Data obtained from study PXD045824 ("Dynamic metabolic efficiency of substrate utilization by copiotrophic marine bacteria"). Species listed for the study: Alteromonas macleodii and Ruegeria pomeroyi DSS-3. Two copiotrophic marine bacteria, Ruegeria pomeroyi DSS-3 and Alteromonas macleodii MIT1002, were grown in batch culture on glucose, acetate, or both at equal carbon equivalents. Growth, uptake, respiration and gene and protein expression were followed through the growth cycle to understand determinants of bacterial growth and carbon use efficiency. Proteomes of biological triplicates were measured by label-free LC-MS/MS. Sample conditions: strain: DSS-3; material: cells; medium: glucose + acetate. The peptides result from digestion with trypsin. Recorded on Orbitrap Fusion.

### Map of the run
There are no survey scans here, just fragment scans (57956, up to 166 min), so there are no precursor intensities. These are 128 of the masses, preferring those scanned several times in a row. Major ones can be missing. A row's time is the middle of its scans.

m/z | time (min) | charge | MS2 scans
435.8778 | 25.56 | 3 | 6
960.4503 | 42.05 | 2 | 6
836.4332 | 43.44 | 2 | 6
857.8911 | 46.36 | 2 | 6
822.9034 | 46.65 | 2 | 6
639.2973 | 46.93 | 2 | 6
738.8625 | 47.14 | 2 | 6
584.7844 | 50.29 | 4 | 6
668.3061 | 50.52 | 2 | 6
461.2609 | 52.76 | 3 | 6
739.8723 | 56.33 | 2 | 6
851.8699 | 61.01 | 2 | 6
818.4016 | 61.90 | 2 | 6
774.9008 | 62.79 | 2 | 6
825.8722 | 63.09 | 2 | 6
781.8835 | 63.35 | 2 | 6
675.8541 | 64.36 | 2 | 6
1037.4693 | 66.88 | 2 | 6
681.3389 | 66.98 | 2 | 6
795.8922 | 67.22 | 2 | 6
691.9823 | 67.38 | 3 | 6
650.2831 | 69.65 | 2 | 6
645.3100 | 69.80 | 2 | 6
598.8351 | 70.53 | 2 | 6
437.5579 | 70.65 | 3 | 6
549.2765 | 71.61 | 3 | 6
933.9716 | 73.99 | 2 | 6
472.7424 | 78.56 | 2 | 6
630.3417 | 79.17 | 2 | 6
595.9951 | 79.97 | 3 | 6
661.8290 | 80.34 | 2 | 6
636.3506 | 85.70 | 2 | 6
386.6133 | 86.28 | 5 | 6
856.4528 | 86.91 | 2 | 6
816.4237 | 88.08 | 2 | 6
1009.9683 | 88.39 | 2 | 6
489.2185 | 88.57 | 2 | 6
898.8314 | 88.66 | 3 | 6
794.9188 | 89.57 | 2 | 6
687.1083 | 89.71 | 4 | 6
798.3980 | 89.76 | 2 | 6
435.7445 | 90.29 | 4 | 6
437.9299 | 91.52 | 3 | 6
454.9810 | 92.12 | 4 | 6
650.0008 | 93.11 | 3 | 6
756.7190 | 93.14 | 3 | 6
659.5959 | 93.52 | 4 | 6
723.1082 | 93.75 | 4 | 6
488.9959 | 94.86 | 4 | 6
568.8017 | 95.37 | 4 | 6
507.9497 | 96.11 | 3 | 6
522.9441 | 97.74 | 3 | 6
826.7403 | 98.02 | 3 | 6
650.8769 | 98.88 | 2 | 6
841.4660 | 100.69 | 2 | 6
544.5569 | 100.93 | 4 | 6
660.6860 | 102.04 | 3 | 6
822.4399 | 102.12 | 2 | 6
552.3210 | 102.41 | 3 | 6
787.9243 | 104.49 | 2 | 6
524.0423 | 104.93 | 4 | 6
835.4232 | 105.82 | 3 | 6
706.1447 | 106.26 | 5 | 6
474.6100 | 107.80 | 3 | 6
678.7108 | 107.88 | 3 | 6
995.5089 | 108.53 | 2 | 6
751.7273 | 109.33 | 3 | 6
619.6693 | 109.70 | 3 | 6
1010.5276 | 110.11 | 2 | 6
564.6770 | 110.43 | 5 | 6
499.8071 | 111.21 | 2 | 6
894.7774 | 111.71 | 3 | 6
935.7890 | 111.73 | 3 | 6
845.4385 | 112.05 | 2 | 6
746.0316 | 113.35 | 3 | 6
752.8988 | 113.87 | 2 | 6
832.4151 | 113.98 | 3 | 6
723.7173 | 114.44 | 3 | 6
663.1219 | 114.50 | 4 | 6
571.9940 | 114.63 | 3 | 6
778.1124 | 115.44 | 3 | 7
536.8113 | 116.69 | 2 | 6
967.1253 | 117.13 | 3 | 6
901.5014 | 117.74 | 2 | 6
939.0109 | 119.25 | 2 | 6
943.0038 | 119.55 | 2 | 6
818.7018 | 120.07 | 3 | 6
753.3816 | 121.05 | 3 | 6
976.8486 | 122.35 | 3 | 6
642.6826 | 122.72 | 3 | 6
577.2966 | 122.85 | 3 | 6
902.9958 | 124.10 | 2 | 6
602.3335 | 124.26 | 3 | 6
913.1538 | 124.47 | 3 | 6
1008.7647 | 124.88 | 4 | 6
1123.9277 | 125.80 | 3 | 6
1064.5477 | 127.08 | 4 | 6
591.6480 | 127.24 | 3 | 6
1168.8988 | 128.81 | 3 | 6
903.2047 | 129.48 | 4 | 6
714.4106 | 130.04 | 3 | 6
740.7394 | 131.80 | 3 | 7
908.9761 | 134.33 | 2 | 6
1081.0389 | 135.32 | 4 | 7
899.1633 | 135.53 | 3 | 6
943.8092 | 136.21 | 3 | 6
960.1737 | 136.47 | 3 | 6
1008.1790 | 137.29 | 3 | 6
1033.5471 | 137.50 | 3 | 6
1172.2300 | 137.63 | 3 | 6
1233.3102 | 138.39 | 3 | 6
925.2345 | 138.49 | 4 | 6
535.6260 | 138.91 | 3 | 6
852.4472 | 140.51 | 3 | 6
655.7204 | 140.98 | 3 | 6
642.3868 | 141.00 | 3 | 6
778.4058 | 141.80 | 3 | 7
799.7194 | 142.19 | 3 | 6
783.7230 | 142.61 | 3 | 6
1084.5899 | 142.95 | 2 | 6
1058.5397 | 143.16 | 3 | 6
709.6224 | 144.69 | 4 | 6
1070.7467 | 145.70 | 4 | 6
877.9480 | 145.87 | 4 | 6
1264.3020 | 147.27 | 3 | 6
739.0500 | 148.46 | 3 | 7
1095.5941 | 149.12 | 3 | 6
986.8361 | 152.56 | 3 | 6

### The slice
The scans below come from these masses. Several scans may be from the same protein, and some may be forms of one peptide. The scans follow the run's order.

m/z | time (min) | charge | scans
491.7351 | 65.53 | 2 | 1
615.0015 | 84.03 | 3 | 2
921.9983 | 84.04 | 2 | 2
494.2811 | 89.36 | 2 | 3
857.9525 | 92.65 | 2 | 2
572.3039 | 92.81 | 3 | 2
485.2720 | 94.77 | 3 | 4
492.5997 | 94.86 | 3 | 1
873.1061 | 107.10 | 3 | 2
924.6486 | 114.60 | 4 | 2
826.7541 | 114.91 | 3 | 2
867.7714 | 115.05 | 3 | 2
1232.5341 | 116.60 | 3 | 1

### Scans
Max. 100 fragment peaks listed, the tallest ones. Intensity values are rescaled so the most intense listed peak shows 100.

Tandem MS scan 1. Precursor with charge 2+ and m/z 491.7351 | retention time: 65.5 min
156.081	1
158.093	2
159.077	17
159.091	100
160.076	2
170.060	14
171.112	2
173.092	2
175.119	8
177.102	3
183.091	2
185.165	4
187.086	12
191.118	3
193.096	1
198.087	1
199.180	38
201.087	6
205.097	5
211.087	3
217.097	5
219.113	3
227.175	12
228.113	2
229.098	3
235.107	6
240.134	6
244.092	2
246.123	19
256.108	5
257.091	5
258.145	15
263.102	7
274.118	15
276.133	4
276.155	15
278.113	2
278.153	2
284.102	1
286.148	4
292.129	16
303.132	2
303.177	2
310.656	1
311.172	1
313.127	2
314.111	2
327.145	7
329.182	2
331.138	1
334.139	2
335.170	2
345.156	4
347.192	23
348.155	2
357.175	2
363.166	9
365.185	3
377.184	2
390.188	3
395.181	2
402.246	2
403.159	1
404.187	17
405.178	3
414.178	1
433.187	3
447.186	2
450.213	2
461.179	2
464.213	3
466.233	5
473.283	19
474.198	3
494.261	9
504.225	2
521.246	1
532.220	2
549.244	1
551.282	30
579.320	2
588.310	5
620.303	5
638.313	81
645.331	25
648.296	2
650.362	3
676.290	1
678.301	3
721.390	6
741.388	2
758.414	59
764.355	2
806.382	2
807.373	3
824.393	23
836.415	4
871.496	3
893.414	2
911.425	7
Explained peaks: b2 = 159.077, imm. W = 159.091, AE-28 internal = 173.092, GF-28 internal = 177.102, FA-28 internal = 191.118, AE internal = 201.087, GF internal = 205.097, FA internal = 219.113, SW-28 internal = 246.123, SW-18 internal = 256.108, y2-18 = 258.145, SW internal = 274.118, GFA internal = 276.133, y2 = 276.155, SGF internal = 292.129, y6-18^2+ = 310.656, WSG-18 internal = 313.127, b3-18 = 327.145, y3-18 = 329.182, WSG internal = 331.138, b3 = 345.156, y3 = 347.192, FAE internal = 348.155, SGFA internal = 363.166, y7-17^2+ = 404.187, GFAE internal = 405.178, b4-18 = 414.178, y4 = 494.261, y5 = 551.282, y6-18 = 620.303, y6 = 638.313, y7-18 = 806.382, y7-17 = 807.373, y7 = 824.393, y8-18 = 893.414, y8 = 911.425
Call: ASWSGFAEK
Confidence: 99%

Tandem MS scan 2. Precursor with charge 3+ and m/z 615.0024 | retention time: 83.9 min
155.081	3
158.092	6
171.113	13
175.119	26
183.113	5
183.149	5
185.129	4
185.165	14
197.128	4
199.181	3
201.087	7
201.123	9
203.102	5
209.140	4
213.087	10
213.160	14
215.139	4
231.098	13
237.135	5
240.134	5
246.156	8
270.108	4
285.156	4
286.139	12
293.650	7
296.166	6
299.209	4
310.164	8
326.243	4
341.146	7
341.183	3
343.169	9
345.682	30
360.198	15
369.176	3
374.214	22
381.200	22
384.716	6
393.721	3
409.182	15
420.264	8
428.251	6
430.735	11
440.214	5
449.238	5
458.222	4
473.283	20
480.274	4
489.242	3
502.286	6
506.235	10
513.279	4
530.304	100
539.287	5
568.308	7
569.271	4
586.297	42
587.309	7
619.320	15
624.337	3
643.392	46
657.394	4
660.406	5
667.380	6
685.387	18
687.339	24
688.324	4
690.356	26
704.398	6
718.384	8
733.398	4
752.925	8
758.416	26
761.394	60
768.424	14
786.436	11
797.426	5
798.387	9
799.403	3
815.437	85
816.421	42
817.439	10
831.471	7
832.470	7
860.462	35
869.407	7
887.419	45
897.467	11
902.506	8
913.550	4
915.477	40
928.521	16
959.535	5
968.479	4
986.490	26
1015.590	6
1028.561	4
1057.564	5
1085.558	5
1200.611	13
Explained peaks: y1-17 = 158.092, VA internal = 171.113, y1 = 175.119, TV-18 internal = 183.113, AE internal = 201.087, TV internal = 201.123, TE-28 internal = 203.102, TE-18 internal = 213.087, TE internal = 231.098, y2 = 246.156, GLN internal = 285.156, IGD internal = 286.139, b3 = 299.209, y3-17 = 343.169, y3 = 360.198, b8-18^2+ = 384.716, b8^2+ = 393.721, b4 = 428.251, b9-18^2+ = 449.238, y4 = 473.283, y5-17 = 513.279, y5 = 530.304, b6-18 = 568.308, y6 = 643.392, a7 = 657.394, b7-18 = 667.380, b7 = 685.387, b15-18^2+ = 733.398, y7 = 758.416, b8-18 = 768.424, b8 = 786.436, y8-18 = 797.426, y8 = 815.437, b9-18 = 897.467, b9 = 915.477, y9 = 928.521, b10 = 1028.561, y10 = 1057.564, b12 = 1200.611
Call: KVAEGTVTEIGDLGLNAR
Confidence: 99%
Probably co-isolated: HVGDPIAAVVAETPDQAR, 3+, precursor 615.99. Ions: b2 = 237.135, y3 = 374.214, b4 = 409.182, y4 = 489.242, b5 = 506.235, y5 = 586.297, b6 = 619.320, y6 = 687.339, b7 = 690.356, b8 = 761.394, b9 = 860.462, y8 = 887.419, b10 = 959.535, y9 = 986.490, y10 = 1085.558

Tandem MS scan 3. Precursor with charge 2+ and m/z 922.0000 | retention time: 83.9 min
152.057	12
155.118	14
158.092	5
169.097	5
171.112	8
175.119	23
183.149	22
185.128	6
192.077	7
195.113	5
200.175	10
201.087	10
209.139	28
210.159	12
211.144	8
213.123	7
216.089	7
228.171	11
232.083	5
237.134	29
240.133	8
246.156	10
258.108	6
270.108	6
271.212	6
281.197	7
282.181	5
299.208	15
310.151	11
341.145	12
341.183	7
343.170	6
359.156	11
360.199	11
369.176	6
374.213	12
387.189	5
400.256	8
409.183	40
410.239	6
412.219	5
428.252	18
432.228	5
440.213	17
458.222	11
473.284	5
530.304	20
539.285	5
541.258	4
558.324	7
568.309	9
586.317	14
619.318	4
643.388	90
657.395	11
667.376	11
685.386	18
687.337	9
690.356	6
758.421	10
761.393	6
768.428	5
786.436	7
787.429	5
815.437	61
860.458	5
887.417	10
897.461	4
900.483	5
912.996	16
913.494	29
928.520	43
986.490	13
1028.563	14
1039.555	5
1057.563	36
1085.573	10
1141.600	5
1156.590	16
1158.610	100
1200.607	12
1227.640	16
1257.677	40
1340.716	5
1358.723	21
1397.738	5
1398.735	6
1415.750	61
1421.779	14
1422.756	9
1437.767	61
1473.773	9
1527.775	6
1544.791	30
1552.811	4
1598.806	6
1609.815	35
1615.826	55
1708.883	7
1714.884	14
Same neutral mass as scan 2, at another charge and at about the same time. The peaks in common include that scan's y3, y4, y5, y6, y7, y8, y9 and y10.
Explained peaks: y1-17 = 158.092, VA internal = 171.112, y1 = 175.119, a2 = 200.175, AE internal = 201.087, b2-18 = 210.159, b2-17 = 211.144, b2 = 228.171, y2 = 246.156, AEG internal = 258.108, a3 = 271.212, b3-18 = 281.197, b3-17 = 282.181, b3 = 299.208, y3-17 = 343.170, AEGT internal = 359.156, y3 = 360.199, EGTV internal = 387.189, a4 = 400.256, b4-18 = 410.239, b4 = 428.252, y4 = 473.284, y5 = 530.304, a6 = 558.324, b6-18 = 568.309, b6 = 586.317, y6 = 643.388, a7 = 657.395, b7-18 = 667.376, b7 = 685.386, y7 = 758.421, b8-18 = 768.428, b8 = 786.436, y8 = 815.437, b9-18 = 897.461, p-18^2+ = 912.996, p-17^2+ = 913.494, y9 = 928.520, b10 = 1028.563, y10-18 = 1039.555, y10 = 1057.563, b11 = 1085.573, y11 = 1158.610, b12 = 1200.607, y12 = 1257.677, y13-18 = 1340.716, y13 = 1358.723, y14-18 = 1397.738, y14-18 iso1 = 1398.735, y14 = 1415.750, y15-17 = 1527.775, y15 = 1544.791, y16-17 = 1598.806, y16 = 1615.826, y17 = 1714.884
Call: KVAEGTVTEIGDLGLNAR
Confidence: 99%

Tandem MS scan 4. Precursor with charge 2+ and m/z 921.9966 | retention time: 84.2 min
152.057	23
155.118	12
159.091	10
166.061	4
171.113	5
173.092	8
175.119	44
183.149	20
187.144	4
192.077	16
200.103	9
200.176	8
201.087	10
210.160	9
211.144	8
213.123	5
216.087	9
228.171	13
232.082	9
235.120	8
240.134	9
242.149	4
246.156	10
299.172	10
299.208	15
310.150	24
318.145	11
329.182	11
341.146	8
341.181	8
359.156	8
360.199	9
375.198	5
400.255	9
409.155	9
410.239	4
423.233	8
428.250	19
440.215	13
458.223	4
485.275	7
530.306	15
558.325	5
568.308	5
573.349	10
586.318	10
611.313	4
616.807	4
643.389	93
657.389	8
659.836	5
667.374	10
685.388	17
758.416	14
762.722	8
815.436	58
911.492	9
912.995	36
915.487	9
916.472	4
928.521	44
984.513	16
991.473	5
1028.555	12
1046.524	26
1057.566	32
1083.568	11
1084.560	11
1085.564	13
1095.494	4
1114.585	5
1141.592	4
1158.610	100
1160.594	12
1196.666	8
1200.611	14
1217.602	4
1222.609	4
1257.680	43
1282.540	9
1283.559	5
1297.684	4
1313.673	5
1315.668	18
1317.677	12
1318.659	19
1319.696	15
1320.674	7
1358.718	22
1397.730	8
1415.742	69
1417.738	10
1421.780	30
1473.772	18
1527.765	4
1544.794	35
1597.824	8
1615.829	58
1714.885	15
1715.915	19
Same neutral mass as scan 2, in a different charge state and at about the same time. The peaks in common include that scan's y2, y3, y5, y6, y7, y8, y9 and y10.
Explained peaks: VA internal = 171.113, AE-28 internal = 173.092, y1 = 175.119, a2 = 200.176, AE internal = 201.087, b2-18 = 210.160, b2-17 = 211.144, b2 = 228.171, y2 = 246.156, LNA internal = 299.172, b3 = 299.208, AEGT internal = 359.156, y3 = 360.199, a4 = 400.255, b4-18 = 410.239, b4 = 428.250, b5 = 485.275, y5 = 530.306, a6 = 558.325, b6-18 = 568.308, b6 = 586.318, y6 = 643.389, a7 = 657.389, b7-18 = 667.374, b7 = 685.388, y7 = 758.416, y8 = 815.436, y9-17 = 911.492, p-18^2+ = 912.995, b9 = 915.487, y9 = 928.521, b10 = 1028.555, y10 = 1057.566, y11-17 = 1141.592, y11 = 1158.610, b12 = 1200.611, y12 = 1257.680, y13 = 1358.718, y14-18 = 1397.730, y14 = 1415.742, y15-17 = 1527.765, y15 = 1544.794, y16 = 1615.829, y17 = 1714.885
Call: KVAEGTVTEIGDLGLNAR
Confidence: 99%

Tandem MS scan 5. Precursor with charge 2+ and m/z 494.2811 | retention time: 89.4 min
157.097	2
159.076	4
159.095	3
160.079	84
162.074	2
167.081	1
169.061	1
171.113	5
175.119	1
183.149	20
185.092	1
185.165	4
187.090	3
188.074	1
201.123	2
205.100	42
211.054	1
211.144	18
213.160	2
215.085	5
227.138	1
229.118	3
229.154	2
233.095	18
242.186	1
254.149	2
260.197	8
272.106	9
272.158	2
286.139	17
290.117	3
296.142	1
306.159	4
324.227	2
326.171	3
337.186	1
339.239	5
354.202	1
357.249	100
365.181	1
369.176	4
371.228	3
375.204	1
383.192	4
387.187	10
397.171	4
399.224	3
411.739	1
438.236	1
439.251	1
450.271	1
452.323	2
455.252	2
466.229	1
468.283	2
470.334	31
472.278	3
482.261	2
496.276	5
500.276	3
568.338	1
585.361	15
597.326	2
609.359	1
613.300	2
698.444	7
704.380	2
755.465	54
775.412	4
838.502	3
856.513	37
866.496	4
Explained peaks: TG internal = 159.076, GL internal = 171.113, LP-28 internal = 183.149, LD-28 internal = 201.123, a2 = 205.100, LP internal = 211.144, b2-18 = 215.085, LD internal = 229.118, b2 = 233.095, y2-18 = 242.186, TGL-18 internal = 254.149, y2 = 260.197, b3-18 = 272.106, TGL internal = 272.158, GLD internal = 286.139, b3 = 290.117, LPI internal = 324.227, DLP internal = 326.171, y3-18 = 339.239, y3 = 357.249, TGLD internal = 387.187, GLDL internal = 399.224, y4-18 = 452.323, y4 = 470.334, y5-17 = 568.338, y5 = 585.361, b6-18 = 613.300, y6 = 698.444, y7 = 755.465, y8-18 = 838.502, y8 = 856.513
Call: MTGLDLPIK
Confidence: 99%

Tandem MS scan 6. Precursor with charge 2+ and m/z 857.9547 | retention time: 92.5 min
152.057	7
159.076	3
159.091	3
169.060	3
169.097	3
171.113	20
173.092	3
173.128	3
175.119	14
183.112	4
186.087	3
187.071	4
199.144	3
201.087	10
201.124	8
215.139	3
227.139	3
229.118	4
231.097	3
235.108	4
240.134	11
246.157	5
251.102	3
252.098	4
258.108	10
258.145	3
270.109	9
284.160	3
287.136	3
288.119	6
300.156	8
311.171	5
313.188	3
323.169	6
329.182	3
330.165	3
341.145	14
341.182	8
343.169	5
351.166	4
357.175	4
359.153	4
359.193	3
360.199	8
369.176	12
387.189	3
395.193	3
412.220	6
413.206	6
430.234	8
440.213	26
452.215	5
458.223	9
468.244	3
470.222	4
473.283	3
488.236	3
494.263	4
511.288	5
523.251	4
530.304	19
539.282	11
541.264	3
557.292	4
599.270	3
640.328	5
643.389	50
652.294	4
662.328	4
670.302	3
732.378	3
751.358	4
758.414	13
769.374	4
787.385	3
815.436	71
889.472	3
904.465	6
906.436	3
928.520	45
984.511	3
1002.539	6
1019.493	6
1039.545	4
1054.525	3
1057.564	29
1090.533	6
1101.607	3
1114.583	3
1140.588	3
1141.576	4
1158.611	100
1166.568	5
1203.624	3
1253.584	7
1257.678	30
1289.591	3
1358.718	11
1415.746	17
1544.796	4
Against scan 4, this peptide measures about 128.08 Da lighter. The peaks in common include scan 4's y8, y9, y10, y11, y12, y13, y14 and y15. Shifted by that mass: that scan's b6 to 458.223 (b5 here), b7 to 557.292 (b6 here), b9 to 787.385 (b8 here).
Explained peaks: GT internal = 159.076, EG-18 internal = 169.060, b2 = 171.113, AE-28 internal = 173.092, TV-28 internal = 173.128, y1 = 175.119, TV-18 internal = 183.112, NA internal = 186.087, EG internal = 187.071, AE internal = 201.087, TV internal = 201.124, DL internal = 229.118, TE internal = 231.097, GTV-18 internal = 240.134, y2 = 246.157, AEG internal = 258.108, GTV internal = 258.145, EGT-18 internal = 270.109, EGT internal = 288.119, b3 = 300.156, a4 = 329.182, VTE internal = 330.165, y3-17 = 343.169, b4 = 357.175, AEGT internal = 359.153, GTVT internal = 359.193, y3 = 360.199, EGTV internal = 387.189, b5-18 = 440.213, b5 = 458.223, y4 = 473.283, y5 = 530.304, b6-18 = 539.282, b6 = 557.292, b7-18 = 640.328, y6 = 643.389, y7 = 758.414, b8-18 = 769.374, b8 = 787.385, y8 = 815.436, y9 = 928.520, y10-18 = 1039.545, y10 = 1057.564, y11-17 = 1141.576, y11 = 1158.611, y12 = 1257.678, y13 = 1358.718, y14 = 1415.746, y15 = 1544.796
Call: VAEGTVTEIGDLGLNAR
Confidence: 99%

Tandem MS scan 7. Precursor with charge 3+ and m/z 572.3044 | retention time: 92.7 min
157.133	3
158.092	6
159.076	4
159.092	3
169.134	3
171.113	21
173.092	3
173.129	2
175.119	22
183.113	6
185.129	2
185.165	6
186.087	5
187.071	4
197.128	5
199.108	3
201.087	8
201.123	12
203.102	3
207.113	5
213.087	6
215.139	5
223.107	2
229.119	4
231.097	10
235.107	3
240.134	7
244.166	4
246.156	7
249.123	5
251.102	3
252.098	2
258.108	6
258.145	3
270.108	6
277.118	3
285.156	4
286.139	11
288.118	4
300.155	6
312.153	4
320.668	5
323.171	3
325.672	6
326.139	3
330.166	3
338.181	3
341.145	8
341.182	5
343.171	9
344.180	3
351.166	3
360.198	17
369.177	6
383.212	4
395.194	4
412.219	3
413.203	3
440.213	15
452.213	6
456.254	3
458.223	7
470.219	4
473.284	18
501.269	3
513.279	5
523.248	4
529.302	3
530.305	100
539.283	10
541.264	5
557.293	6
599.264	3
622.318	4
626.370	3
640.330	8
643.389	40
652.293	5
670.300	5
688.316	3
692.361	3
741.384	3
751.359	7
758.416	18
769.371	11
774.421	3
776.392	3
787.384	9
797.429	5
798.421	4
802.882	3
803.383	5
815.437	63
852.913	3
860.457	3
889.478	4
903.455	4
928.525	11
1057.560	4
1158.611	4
The same neutral mass as scan 6, in a different charge state and at about the same time. The peaks in common include scan 6's y4, y5, y6, y7, y8, y9, y10 and y11.
Explained peaks: y1-17 = 158.092, GT internal = 159.076, b2 = 171.113, AE-28 internal = 173.092, TV-28 internal = 173.129, y1 = 175.119, TV-18 internal = 183.113, NA internal = 186.087, EG internal = 187.071, AE internal = 201.087, TV internal = 201.123, TE-28 internal = 203.102, TE-18 internal = 213.087, DL internal = 229.119, TE internal = 231.097, GTV-18 internal = 240.134, y2 = 246.156, AEG internal = 258.108, GTV internal = 258.145, EGT-18 internal = 270.108, GLN internal = 285.156, IGD internal = 286.139, EGT internal = 288.118, b3 = 300.155, VTE-18 internal = 312.153, VTE internal = 330.166, y3-17 = 343.171, TEI internal = 344.180, y3 = 360.198, b5-18 = 440.213, y4-17 = 456.254, b5 = 458.223, y4 = 473.284, y5-17 = 513.279, a6 = 529.302, y5 = 530.305, b6-18 = 539.283, b6 = 557.293, b7-18 = 640.330, y6 = 643.389, y7-17 = 741.384, y7 = 758.416, b8-18 = 769.371, b8 = 787.384, y8-18 = 797.429, y8 = 815.437, y9 = 928.525, y10 = 1057.560, y11 = 1158.611
Call: VAEGTVTEIGDLGLNAR
Confidence: 99%

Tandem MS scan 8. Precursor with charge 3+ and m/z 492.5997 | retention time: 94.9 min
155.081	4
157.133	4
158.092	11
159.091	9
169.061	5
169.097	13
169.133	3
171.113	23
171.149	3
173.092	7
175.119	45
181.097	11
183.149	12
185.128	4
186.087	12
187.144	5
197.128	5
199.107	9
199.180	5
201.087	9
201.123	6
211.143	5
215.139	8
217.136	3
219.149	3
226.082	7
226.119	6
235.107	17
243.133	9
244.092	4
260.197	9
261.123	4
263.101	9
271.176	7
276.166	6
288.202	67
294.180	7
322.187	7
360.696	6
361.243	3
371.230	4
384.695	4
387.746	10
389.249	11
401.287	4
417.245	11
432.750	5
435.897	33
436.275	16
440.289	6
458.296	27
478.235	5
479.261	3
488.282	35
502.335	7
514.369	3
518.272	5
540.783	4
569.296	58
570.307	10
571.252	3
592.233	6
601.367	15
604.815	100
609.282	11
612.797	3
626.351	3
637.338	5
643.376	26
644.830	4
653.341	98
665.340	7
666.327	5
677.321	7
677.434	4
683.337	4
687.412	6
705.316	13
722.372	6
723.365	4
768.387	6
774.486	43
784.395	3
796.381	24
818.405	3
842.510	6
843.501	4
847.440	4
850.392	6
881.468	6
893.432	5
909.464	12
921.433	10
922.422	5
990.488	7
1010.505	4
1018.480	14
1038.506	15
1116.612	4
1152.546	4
Explained peaks: AL-28 internal = 157.133, y1-17 = 158.092, PA internal = 169.097, VP-28 internal = 169.133, b2 = 171.113, AE-28 internal = 173.092, y1 = 175.119, AL internal = 185.128, VP internal = 197.128, AE internal = 201.087, EL-28 internal = 215.139, PAG internal = 226.119, EL internal = 243.133, y2-17 = 271.176, y2 = 288.202, y3 = 417.245, y13^3+ = 435.897, y4 = 488.282, y10^2+ = 540.783, y11^2+ = 569.296, y5 = 601.367, y12^2+ = 604.815, y13-17^2+ = 644.830, y13^2+ = 653.341, y8 = 842.510
Call: AVPAGSEGALIAELR plus a sodium ion in place of a proton (+21.982 Da), site not determined
Confidence: 90%

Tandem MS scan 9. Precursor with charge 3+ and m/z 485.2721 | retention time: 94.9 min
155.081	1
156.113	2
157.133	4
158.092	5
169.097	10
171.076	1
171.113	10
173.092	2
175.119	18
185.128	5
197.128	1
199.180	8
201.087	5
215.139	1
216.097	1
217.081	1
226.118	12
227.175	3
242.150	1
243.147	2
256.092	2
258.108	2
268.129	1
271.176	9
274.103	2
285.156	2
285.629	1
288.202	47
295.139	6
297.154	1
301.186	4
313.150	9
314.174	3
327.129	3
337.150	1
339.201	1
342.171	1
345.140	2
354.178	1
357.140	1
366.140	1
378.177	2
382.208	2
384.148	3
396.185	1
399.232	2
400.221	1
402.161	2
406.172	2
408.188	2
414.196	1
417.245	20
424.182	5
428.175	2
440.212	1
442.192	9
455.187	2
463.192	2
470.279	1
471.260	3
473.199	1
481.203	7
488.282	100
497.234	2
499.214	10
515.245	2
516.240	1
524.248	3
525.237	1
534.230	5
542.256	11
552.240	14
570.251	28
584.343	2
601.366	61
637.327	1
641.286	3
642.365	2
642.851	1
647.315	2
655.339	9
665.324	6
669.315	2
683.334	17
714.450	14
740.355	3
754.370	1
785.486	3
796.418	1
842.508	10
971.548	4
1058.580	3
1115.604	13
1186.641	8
Relative to scan 8, the neutral mass is about 21.98 Da lighter. Shared peaks include that scan's b2, y1, y2, y3, y4, y5 and y8.
Explained peaks: AL-28 internal = 157.133, y1-17 = 158.092, PA internal = 169.097, b2 = 171.113, AE-28 internal = 173.092, y1 = 175.119, AL internal = 185.128, VP internal = 197.128, LI-28 internal = 199.180, AE internal = 201.087, AGS internal = 216.097, SE internal = 217.081, PAG internal = 226.118, LI internal = 227.175, GAL internal = 242.150, GSE-18 internal = 256.092, EGA internal = 258.108, y2-17 = 271.176, GSE internal = 274.103, y2 = 288.202, y5^2+ = 301.186, PAGS internal = 313.150, b4 = 339.201, AGSE internal = 345.140, y3-18 = 399.232, y3-17 = 400.221, y3 = 417.245, PAGSE internal = 442.192, y4-17 = 471.260, y4 = 488.282, PAGSEG internal = 499.214, y5-17 = 584.343, y5 = 601.366, b8 = 669.315, y6 = 714.450, b9 = 740.355, y7 = 785.486, y8 = 842.508, y9 = 971.548, y10 = 1058.580, y11 = 1115.604, y12 = 1186.641
Call: AVPAGSEGALIAELR
Confidence: 99%

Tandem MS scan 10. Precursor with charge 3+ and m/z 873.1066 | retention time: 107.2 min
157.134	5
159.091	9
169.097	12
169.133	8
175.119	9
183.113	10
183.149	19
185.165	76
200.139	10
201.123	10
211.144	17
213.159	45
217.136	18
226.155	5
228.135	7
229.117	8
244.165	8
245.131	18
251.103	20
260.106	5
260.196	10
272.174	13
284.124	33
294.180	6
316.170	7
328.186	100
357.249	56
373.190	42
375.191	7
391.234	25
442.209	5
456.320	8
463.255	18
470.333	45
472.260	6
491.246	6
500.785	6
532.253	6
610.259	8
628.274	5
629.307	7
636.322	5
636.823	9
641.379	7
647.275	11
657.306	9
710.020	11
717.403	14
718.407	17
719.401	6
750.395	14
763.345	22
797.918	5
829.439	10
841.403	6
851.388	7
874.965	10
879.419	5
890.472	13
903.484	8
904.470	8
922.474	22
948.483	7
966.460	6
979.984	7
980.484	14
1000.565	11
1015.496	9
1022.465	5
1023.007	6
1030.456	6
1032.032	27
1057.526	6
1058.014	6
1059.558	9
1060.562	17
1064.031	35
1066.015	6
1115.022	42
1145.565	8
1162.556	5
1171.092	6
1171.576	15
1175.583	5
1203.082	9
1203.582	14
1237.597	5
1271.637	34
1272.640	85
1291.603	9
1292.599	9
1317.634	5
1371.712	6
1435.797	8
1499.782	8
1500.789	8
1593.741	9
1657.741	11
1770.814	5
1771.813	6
Against scan 5, this peptide measures about 1629.75 Da heavier. Recurring here: that scan's y2, y3 and y4.
Explained peaks: imm. W = 159.091, a2 = 185.165, b2 = 213.159, y2 = 260.196, PAD internal = 284.124, b3 = 328.186, y3 = 357.249, WGTP internal = 442.209, a4 = 463.255, y4 = 470.333, b4 = 491.246, PADWGT internal = 628.274, y14^2+ = 750.395, y16^2+ = 829.439, y17-64^2+ = 890.472, y17^2+ = 922.474, y18^2+ = 979.984, y18^2+ iso1 = 980.484, y19^2+ = 1015.496, y20-64^2+ = 1032.032, y20^2+ = 1064.031, y21^2+ = 1145.565, y22^2+ = 1203.082, y22^2+ iso1 = 1203.582, y14-64 = 1435.797, y14 = 1499.782, y14 iso1 = 1500.789
Call: LVDYPADWGTPGADRM(ox)TGLDLPIK
Confidence: 90%
Probably co-isolated: LMQVPDGVADGFALGPR, 2+, precursor 871.95. Ions: y1 = 175.119, b2 = 245.131, y2 = 272.174, b3 = 373.190, b4 = 472.260, y7 = 717.403, y11 = 1059.558, y13 = 1271.637

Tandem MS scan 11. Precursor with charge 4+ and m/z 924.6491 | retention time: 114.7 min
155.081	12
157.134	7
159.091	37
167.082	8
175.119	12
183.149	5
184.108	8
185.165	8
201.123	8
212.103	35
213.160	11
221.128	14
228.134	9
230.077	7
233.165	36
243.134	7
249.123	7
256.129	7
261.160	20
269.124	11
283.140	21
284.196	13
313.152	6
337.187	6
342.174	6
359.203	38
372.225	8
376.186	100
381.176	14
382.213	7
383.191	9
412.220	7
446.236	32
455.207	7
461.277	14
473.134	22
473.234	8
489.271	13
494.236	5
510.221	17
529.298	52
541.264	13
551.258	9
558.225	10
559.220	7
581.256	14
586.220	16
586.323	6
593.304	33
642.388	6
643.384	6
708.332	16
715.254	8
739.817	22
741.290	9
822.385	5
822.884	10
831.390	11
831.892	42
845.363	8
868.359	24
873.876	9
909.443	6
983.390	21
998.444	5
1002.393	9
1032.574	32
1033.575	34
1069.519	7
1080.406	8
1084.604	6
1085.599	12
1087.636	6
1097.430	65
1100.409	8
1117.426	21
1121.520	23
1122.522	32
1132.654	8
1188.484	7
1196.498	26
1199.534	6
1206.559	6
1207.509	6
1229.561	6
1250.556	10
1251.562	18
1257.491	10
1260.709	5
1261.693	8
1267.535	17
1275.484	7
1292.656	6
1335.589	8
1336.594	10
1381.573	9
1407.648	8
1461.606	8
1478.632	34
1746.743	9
Explained peaks: PG internal = 155.081, imm. W = 159.091, y1 = 175.119, PN-28 internal = 184.108, PN internal = 212.103, ND internal = 230.077, a2 = 233.165, b2 = 261.160, GPN internal = 269.124, PNA internal = 283.140, y3-17 = 342.174, y3 = 359.203, b3 = 376.186, PPGE internal = 381.176, y4 = 446.236, a4 = 461.277, b4 = 489.271, PNPNA internal = 494.236, PPGEE internal = 510.221, PPGEEA internal = 581.256, b5 = 586.323, y5 = 593.304, y6 = 708.332, y13^2+ = 739.817, y15^2+ = 845.363, y7 = 868.359, y16^2+ = 873.876, y8 = 983.390, b10 = 1069.519, y9-17 = 1080.406, y9 = 1097.430, y10 = 1196.498, y11 = 1267.535, y12 = 1381.573, y13-17 = 1461.606, y13 = 1478.632, y16 = 1746.743
Call: FIDLPPGEEAC(cam)FNDASWGPNPNAVNDC(cam)DFSPSR
Confidence: 99%

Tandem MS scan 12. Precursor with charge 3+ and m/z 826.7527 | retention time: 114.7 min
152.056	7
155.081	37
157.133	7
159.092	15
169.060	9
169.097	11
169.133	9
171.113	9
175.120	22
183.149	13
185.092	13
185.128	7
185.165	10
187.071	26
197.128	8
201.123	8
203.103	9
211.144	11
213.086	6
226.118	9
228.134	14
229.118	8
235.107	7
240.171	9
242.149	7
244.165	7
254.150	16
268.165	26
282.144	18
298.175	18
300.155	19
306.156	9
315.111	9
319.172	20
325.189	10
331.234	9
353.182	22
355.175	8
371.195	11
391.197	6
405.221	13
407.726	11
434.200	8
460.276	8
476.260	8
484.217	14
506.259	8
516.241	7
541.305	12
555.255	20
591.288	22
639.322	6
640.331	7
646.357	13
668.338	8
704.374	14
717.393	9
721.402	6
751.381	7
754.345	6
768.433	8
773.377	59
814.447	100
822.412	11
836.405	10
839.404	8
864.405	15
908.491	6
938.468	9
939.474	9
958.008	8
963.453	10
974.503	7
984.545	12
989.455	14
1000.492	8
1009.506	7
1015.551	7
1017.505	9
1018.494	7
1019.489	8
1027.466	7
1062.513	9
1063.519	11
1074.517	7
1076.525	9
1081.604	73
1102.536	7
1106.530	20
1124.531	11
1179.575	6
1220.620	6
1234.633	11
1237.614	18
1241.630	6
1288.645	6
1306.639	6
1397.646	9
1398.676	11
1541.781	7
Explained peaks: imm. W = 159.092, b2-18 = 169.060, b2 = 187.071, GIA internal = 242.149, PGL internal = 268.165, b3-18 = 282.144, b3 = 300.155, PAH internal = 306.156, C(cam)PG internal = 315.111, y3 = 331.234, b4-18 = 353.182, PAW internal = 355.175, b4 = 371.195, PAHV internal = 405.221, y7^2+ = 407.726, y4 = 460.276, PAHVA internal = 476.260, PAWE internal = 484.217, b5-18 = 516.241, y10^2+ = 541.305, PAWEA internal = 555.255, PAHVAD internal = 591.288, y5 = 646.357, PAWEAL internal = 668.338, y6 = 717.393, y7 = 814.447, b8 = 839.404, b9 = 938.468, b9 iso1 = 939.474, y9 = 984.545, b10 = 1009.506, b20^2+ = 1074.517, y10 = 1081.604, b11-18 = 1106.530, b11 = 1124.531, b12 = 1237.614, y11 = 1241.630, b13 = 1397.646
Call: EGIAYPAHVADLC(cam)PGLPAWEALK
Confidence: 99%

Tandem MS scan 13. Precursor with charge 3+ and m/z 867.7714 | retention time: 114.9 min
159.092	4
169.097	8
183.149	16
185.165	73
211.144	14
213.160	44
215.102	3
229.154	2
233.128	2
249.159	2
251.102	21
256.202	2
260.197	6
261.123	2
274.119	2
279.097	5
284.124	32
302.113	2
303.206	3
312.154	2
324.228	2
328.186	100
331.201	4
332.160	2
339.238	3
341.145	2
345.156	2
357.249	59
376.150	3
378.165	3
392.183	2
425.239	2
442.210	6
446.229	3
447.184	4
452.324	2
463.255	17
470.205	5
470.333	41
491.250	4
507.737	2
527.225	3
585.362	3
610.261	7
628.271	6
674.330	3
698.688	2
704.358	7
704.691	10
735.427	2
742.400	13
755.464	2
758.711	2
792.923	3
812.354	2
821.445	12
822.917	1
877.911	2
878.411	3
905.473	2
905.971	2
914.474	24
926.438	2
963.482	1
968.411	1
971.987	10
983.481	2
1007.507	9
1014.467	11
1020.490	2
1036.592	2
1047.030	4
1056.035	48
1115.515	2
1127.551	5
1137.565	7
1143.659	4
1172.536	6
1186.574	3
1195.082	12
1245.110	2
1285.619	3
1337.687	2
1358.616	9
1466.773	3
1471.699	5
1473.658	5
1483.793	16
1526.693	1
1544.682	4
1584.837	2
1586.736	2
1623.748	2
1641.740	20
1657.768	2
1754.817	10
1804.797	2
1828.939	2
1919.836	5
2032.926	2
Against scan 10, this peptide measures about 16.01 Da lighter. Shared peaks include scan 10's b2, b3, b4, y2, y3 and y4. Moved by the same mass, divided by the ion's charge: that scan's y14 to 1483.793, y14^2+ to 742.400, y17^2+ to 914.474, y18^2+ to 971.987, y19^2+ to 1007.507.
Explained peaks: imm. W = 159.092, PA internal = 169.097, LP-28 internal = 183.149, a2 = 185.165, LP internal = 211.144, b2 = 213.160, VD internal = 215.102, YP-28 internal = 233.128, DY-28 internal = 251.102, y2 = 260.197, YP internal = 261.123, DW-28 internal = 274.119, DY internal = 279.097, PAD internal = 284.124, DW internal = 302.113, LPI internal = 324.228, b3 = 328.186, YPA internal = 332.160, y3-18 = 339.238, PGAD internal = 341.145, WGT internal = 345.156, y3 = 357.249, DYP internal = 376.150, VDY internal = 378.165, WGTP internal = 442.210, DYPA internal = 447.184, y4-18 = 452.324, a4 = 463.255, PADW internal = 470.205, y4 = 470.333, b4 = 491.250, PADWG internal = 527.225, y5 = 585.362, PADWGT internal = 628.271, y14^2+ = 742.400, y7 = 755.464, y21^3+ = 758.711, y15^2+ = 792.923, y17-18^2+ = 905.473, y17-18^2+ iso1 = 905.971, y17^2+ = 914.474, y18-17^2+ = 963.482, y18^2+ = 971.987, y19^2+ = 1007.507, y20-18^2+ = 1047.030, y20^2+ = 1056.035, y21^2+ = 1137.565, y10 = 1143.659, y22-17^2+ = 1186.574, y22^2+ = 1195.082, y14-17 = 1466.773, y14 = 1483.793, y15 = 1584.837
Call: LVDYPADWGTPGADRMTGLDLPIK
Confidence: 99%

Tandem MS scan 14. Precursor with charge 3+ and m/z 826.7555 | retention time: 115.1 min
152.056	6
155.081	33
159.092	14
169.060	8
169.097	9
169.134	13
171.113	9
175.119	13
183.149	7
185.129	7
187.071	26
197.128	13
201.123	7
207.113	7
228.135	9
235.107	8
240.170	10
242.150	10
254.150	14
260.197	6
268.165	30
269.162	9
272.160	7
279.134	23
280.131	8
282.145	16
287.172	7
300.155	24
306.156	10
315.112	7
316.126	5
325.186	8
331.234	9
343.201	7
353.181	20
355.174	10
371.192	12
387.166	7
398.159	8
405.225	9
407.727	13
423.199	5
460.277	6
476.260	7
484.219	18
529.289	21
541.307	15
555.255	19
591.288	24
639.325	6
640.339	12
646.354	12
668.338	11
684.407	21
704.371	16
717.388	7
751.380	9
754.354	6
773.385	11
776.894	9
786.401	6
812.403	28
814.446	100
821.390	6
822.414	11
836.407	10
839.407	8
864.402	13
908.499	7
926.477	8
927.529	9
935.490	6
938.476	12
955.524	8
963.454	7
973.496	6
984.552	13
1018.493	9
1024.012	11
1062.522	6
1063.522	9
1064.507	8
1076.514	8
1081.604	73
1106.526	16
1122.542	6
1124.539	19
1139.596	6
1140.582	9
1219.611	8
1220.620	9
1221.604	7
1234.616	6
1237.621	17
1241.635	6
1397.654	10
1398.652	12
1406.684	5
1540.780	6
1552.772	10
Same precursor as scan 12 and at about the same time. Shared peaks include that scan's y5, y6, y7, y7^2+, y9, y10, y10^2+ and y11.
Explained peaks: imm. W = 159.092, b2-18 = 169.060, b2 = 187.071, GIA internal = 242.150, y2 = 260.197, PGL internal = 268.165, a3 = 272.160, b3-18 = 282.145, b3 = 300.155, PAH internal = 306.156, C(cam)PG internal = 315.112, y3 = 331.234, b4-18 = 353.181, PAW internal = 355.174, b4 = 371.192, AWE internal = 387.166, PAHV internal = 405.225, y7^2+ = 407.727, HVAD internal = 423.199, y4 = 460.277, PAHVA internal = 476.260, PAWE internal = 484.219, y10^2+ = 541.307, PAWEA internal = 555.255, PAHVAD internal = 591.288, y5 = 646.354, PAWEAL internal = 668.338, y6 = 717.388, y7 = 814.446, b8-18 = 821.390, b8 = 839.407, y8 = 927.529, b9 = 938.476, y9 = 984.552, y10 = 1081.604, b11-18 = 1106.526, b11 = 1124.539, b12-18 = 1219.611, b12-18 iso1 = 1220.620, b12 = 1237.621, y11 = 1241.635, b13 = 1397.654, b13 iso1 = 1398.652, y14 = 1540.780
Call: EGIAYPAHVADLC(cam)PGLPAWEALK
Confidence: 99%

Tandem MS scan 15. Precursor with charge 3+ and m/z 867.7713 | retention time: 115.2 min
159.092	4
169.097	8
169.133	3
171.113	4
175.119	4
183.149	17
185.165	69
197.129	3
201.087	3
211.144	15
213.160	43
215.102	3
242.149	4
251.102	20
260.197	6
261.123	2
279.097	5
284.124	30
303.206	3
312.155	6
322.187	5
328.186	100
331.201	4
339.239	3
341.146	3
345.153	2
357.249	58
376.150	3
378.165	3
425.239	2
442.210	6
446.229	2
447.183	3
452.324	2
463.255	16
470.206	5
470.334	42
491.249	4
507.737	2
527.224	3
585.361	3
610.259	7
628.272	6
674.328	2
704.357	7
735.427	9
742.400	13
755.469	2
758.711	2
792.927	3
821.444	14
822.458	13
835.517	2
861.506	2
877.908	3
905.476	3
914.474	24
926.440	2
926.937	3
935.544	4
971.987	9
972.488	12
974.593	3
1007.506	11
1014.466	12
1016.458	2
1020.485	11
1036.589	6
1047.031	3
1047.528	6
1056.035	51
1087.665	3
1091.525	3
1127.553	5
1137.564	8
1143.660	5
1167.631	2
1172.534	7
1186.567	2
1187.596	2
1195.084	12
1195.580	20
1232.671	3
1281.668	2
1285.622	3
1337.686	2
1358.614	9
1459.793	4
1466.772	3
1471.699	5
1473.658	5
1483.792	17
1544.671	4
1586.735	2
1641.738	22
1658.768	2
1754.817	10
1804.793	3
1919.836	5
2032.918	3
The same precursor as scan 13 and at about the same time. Recurring here: that scan's y15^2+, y17^2+, y18^2+, y19^2+, y20^2+, y21^2+, y21^3+ and y22^2+.
Explained peaks: imm. W = 159.092, PA internal = 169.097, LP-28 internal = 183.149, a2 = 185.165, LP internal = 211.144, b2 = 213.160, VD internal = 215.102, DY-28 internal = 251.102, y2 = 260.197, YP internal = 261.123, DY internal = 279.097, PAD internal = 284.124, b3 = 328.186, y3-18 = 339.239, PGAD internal = 341.146, WGT internal = 345.153, y3 = 357.249, DYP internal = 376.150, VDY internal = 378.165, WGTP internal = 442.210, y4-18 = 452.324, a4 = 463.255, PADW internal = 470.206, y4 = 470.334, b4 = 491.249, PADWG internal = 527.224, y5 = 585.361, PADWGT internal = 628.272, y14^2+ = 742.400, y7 = 755.469, y21^3+ = 758.711, y15^2+ = 792.927, y17-18^2+ = 905.476, y17^2+ = 914.474, y18^2+ = 971.987, y18^2+ iso1 = 972.488, y19^2+ = 1007.506, y20-18^2+ = 1047.031, y20-17^2+ = 1047.528, y20^2+ = 1056.035, y21^2+ = 1137.564, y10 = 1143.660, y22-17^2+ = 1186.567, y22^2+ = 1195.084, y22^2+ iso1 = 1195.580, y14-17 = 1466.772, y14 = 1483.792
Call: LVDYPADWGTPGADRMTGLDLPIK
Confidence: 99%
Probably co-isolated: AVALGAQHILLGDAEIVAAGGQENMTLSPHAAALR, 4+, precursor 867.21. Ions: b2 = 171.113, y1 = 175.119, b3 = 242.149, y7 = 735.427, y8 = 822.458, y9 = 935.544, y10 = 1036.589, b11 = 1087.665, y11 = 1167.631, y12 = 1281.668, b15 = 1459.793

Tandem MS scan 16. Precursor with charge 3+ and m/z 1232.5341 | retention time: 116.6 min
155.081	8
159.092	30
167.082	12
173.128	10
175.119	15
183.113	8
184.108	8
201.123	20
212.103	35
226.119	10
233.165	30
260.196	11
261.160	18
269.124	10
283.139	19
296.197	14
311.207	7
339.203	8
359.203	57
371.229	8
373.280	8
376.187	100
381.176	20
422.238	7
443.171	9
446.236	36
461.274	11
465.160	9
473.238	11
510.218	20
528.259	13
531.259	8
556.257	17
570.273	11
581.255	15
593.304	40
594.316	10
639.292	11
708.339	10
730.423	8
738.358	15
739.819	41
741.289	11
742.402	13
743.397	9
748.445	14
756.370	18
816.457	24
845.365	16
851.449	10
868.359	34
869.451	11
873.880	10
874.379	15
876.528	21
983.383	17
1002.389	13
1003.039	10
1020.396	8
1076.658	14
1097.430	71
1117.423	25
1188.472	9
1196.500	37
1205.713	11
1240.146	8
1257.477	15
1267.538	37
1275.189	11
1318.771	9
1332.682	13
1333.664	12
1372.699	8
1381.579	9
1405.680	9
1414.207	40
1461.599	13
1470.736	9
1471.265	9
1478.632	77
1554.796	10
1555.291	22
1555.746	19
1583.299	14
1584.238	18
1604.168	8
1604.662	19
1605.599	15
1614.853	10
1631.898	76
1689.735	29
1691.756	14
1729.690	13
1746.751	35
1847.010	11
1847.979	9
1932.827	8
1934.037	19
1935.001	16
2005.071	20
Same neutral mass as scan 11, at another charge, but 2 min later. Recurring here: scan 11's y10, y11, y12, y13, y13^2+, y15^2+, y16 and y16^2+.
Explained peaks: PG internal = 155.081, imm. W = 159.092, y1 = 175.119, PN-28 internal = 184.108, PN internal = 212.103, a2 = 233.165, b2 = 261.160, GPN internal = 269.124, PNA internal = 283.139, y3 = 359.203, b3 = 376.187, PPGE internal = 381.176, y4 = 446.236, PPGEE internal = 510.218, PPGEEA internal = 581.255, y5 = 593.304, y13^2+ = 739.819, y15^2+ = 845.365, y7 = 868.359, y16^2+ = 873.880, y16^2+ iso1 = 874.379, y8 = 983.383, y9 = 1097.430, y10 = 1196.500, y11 = 1267.538, y12 = 1381.579, y13-17 = 1461.599, y13 = 1478.632, y29^2+ = 1604.168, y29^2+ iso1 = 1604.662, y15 = 1689.735, y16 = 1746.751, y17 = 1932.827
Call: FIDLPPGEEAC(cam)FNDASWGPNPNAVNDC(cam)DFSPSR
Confidence: 99%
Probably co-isolated: VTIGC(cam)GPAIYDADASTVASSQPSELETVKNNFLIK, 3+, precursor 1232.62. Ions: b2 = 201.123, y2 = 260.196, b4 = 371.229, y3 = 373.280, b5 = 531.259, b8 = 756.370, b9 = 869.451, y7 = 876.528, y11 = 1318.771, y14 = 1631.898, y18 = 2005.071

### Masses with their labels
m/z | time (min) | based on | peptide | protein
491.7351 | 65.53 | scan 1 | ASWSGFAEK | Glycine betaine/proline ABC transporter, periplasmic substrate-binding protein (Q5LUC3)
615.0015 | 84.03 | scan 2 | KVAEGTVTEIGDLGLNAR | Glycine betaine/proline ABC transporter, periplasmic substrate-binding protein (Q5LUC3)
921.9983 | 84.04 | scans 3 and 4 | KVAEGTVTEIGDLGLNAR | Glycine betaine/proline ABC transporter, periplasmic substrate-binding protein (Q5LUC3)
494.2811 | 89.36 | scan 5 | MTGLDLPIK | Glycine betaine/proline ABC transporter, periplasmic substrate-binding protein (Q5LUC3)
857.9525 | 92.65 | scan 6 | VAEGTVTEIGDLGLNAR | Glycine betaine/proline ABC transporter, periplasmic substrate-binding protein (Q5LUC3)
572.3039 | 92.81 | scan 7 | VAEGTVTEIGDLGLNAR | Glycine betaine/proline ABC transporter, periplasmic substrate-binding protein (Q5LUC3)
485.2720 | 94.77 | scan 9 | AVPAGSEGALIAELR | Glycine betaine/proline ABC transporter, periplasmic substrate-binding protein (Q5LUC3)
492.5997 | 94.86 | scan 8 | AVPAGSEGALIAELR with a sodium ion in place of a proton (+21.982 Da) (unlocalised) | Glycine betaine/proline ABC transporter, periplasmic substrate-binding protein (Q5LUC3)
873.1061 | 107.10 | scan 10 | LVDYPADWGTPGADRM(ox)TGLDLPIK | Glycine betaine/proline ABC transporter, periplasmic substrate-binding protein (Q5LUC3)
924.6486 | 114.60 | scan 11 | FIDLPPGEEAC(cam)FNDASWGPNPNAVNDC(cam)DFSPSR | Glycine betaine/proline ABC transporter, periplasmic substrate-binding protein (Q5LUC3)
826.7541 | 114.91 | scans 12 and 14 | EGIAYPAHVADLC(cam)PGLPAWEALK | Glycine betaine/proline ABC transporter, periplasmic substrate-binding protein (Q5LUC3)
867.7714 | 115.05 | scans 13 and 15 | LVDYPADWGTPGADRMTGLDLPIK | Glycine betaine/proline ABC transporter, periplasmic substrate-binding protein (Q5LUC3)
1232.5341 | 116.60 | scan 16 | FIDLPPGEEAC(cam)FNDASWGPNPNAVNDC(cam)DFSPSR | Glycine betaine/proline ABC transporter, periplasmic substrate-binding protein (Q5LUC3)

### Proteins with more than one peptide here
- Scans 1, 2, 3, 4, 5, 6, 7, 8, 9, 10, 11, 12, 13, 14, 15 and 16: 8 peptides of Glycine betaine/proline ABC transporter, periplasmic substrate-binding protein (SPO1131, Q5LUC3). These scans cover residues 114-154, 171-209, 236-268 and 272-280 of its 336 residues.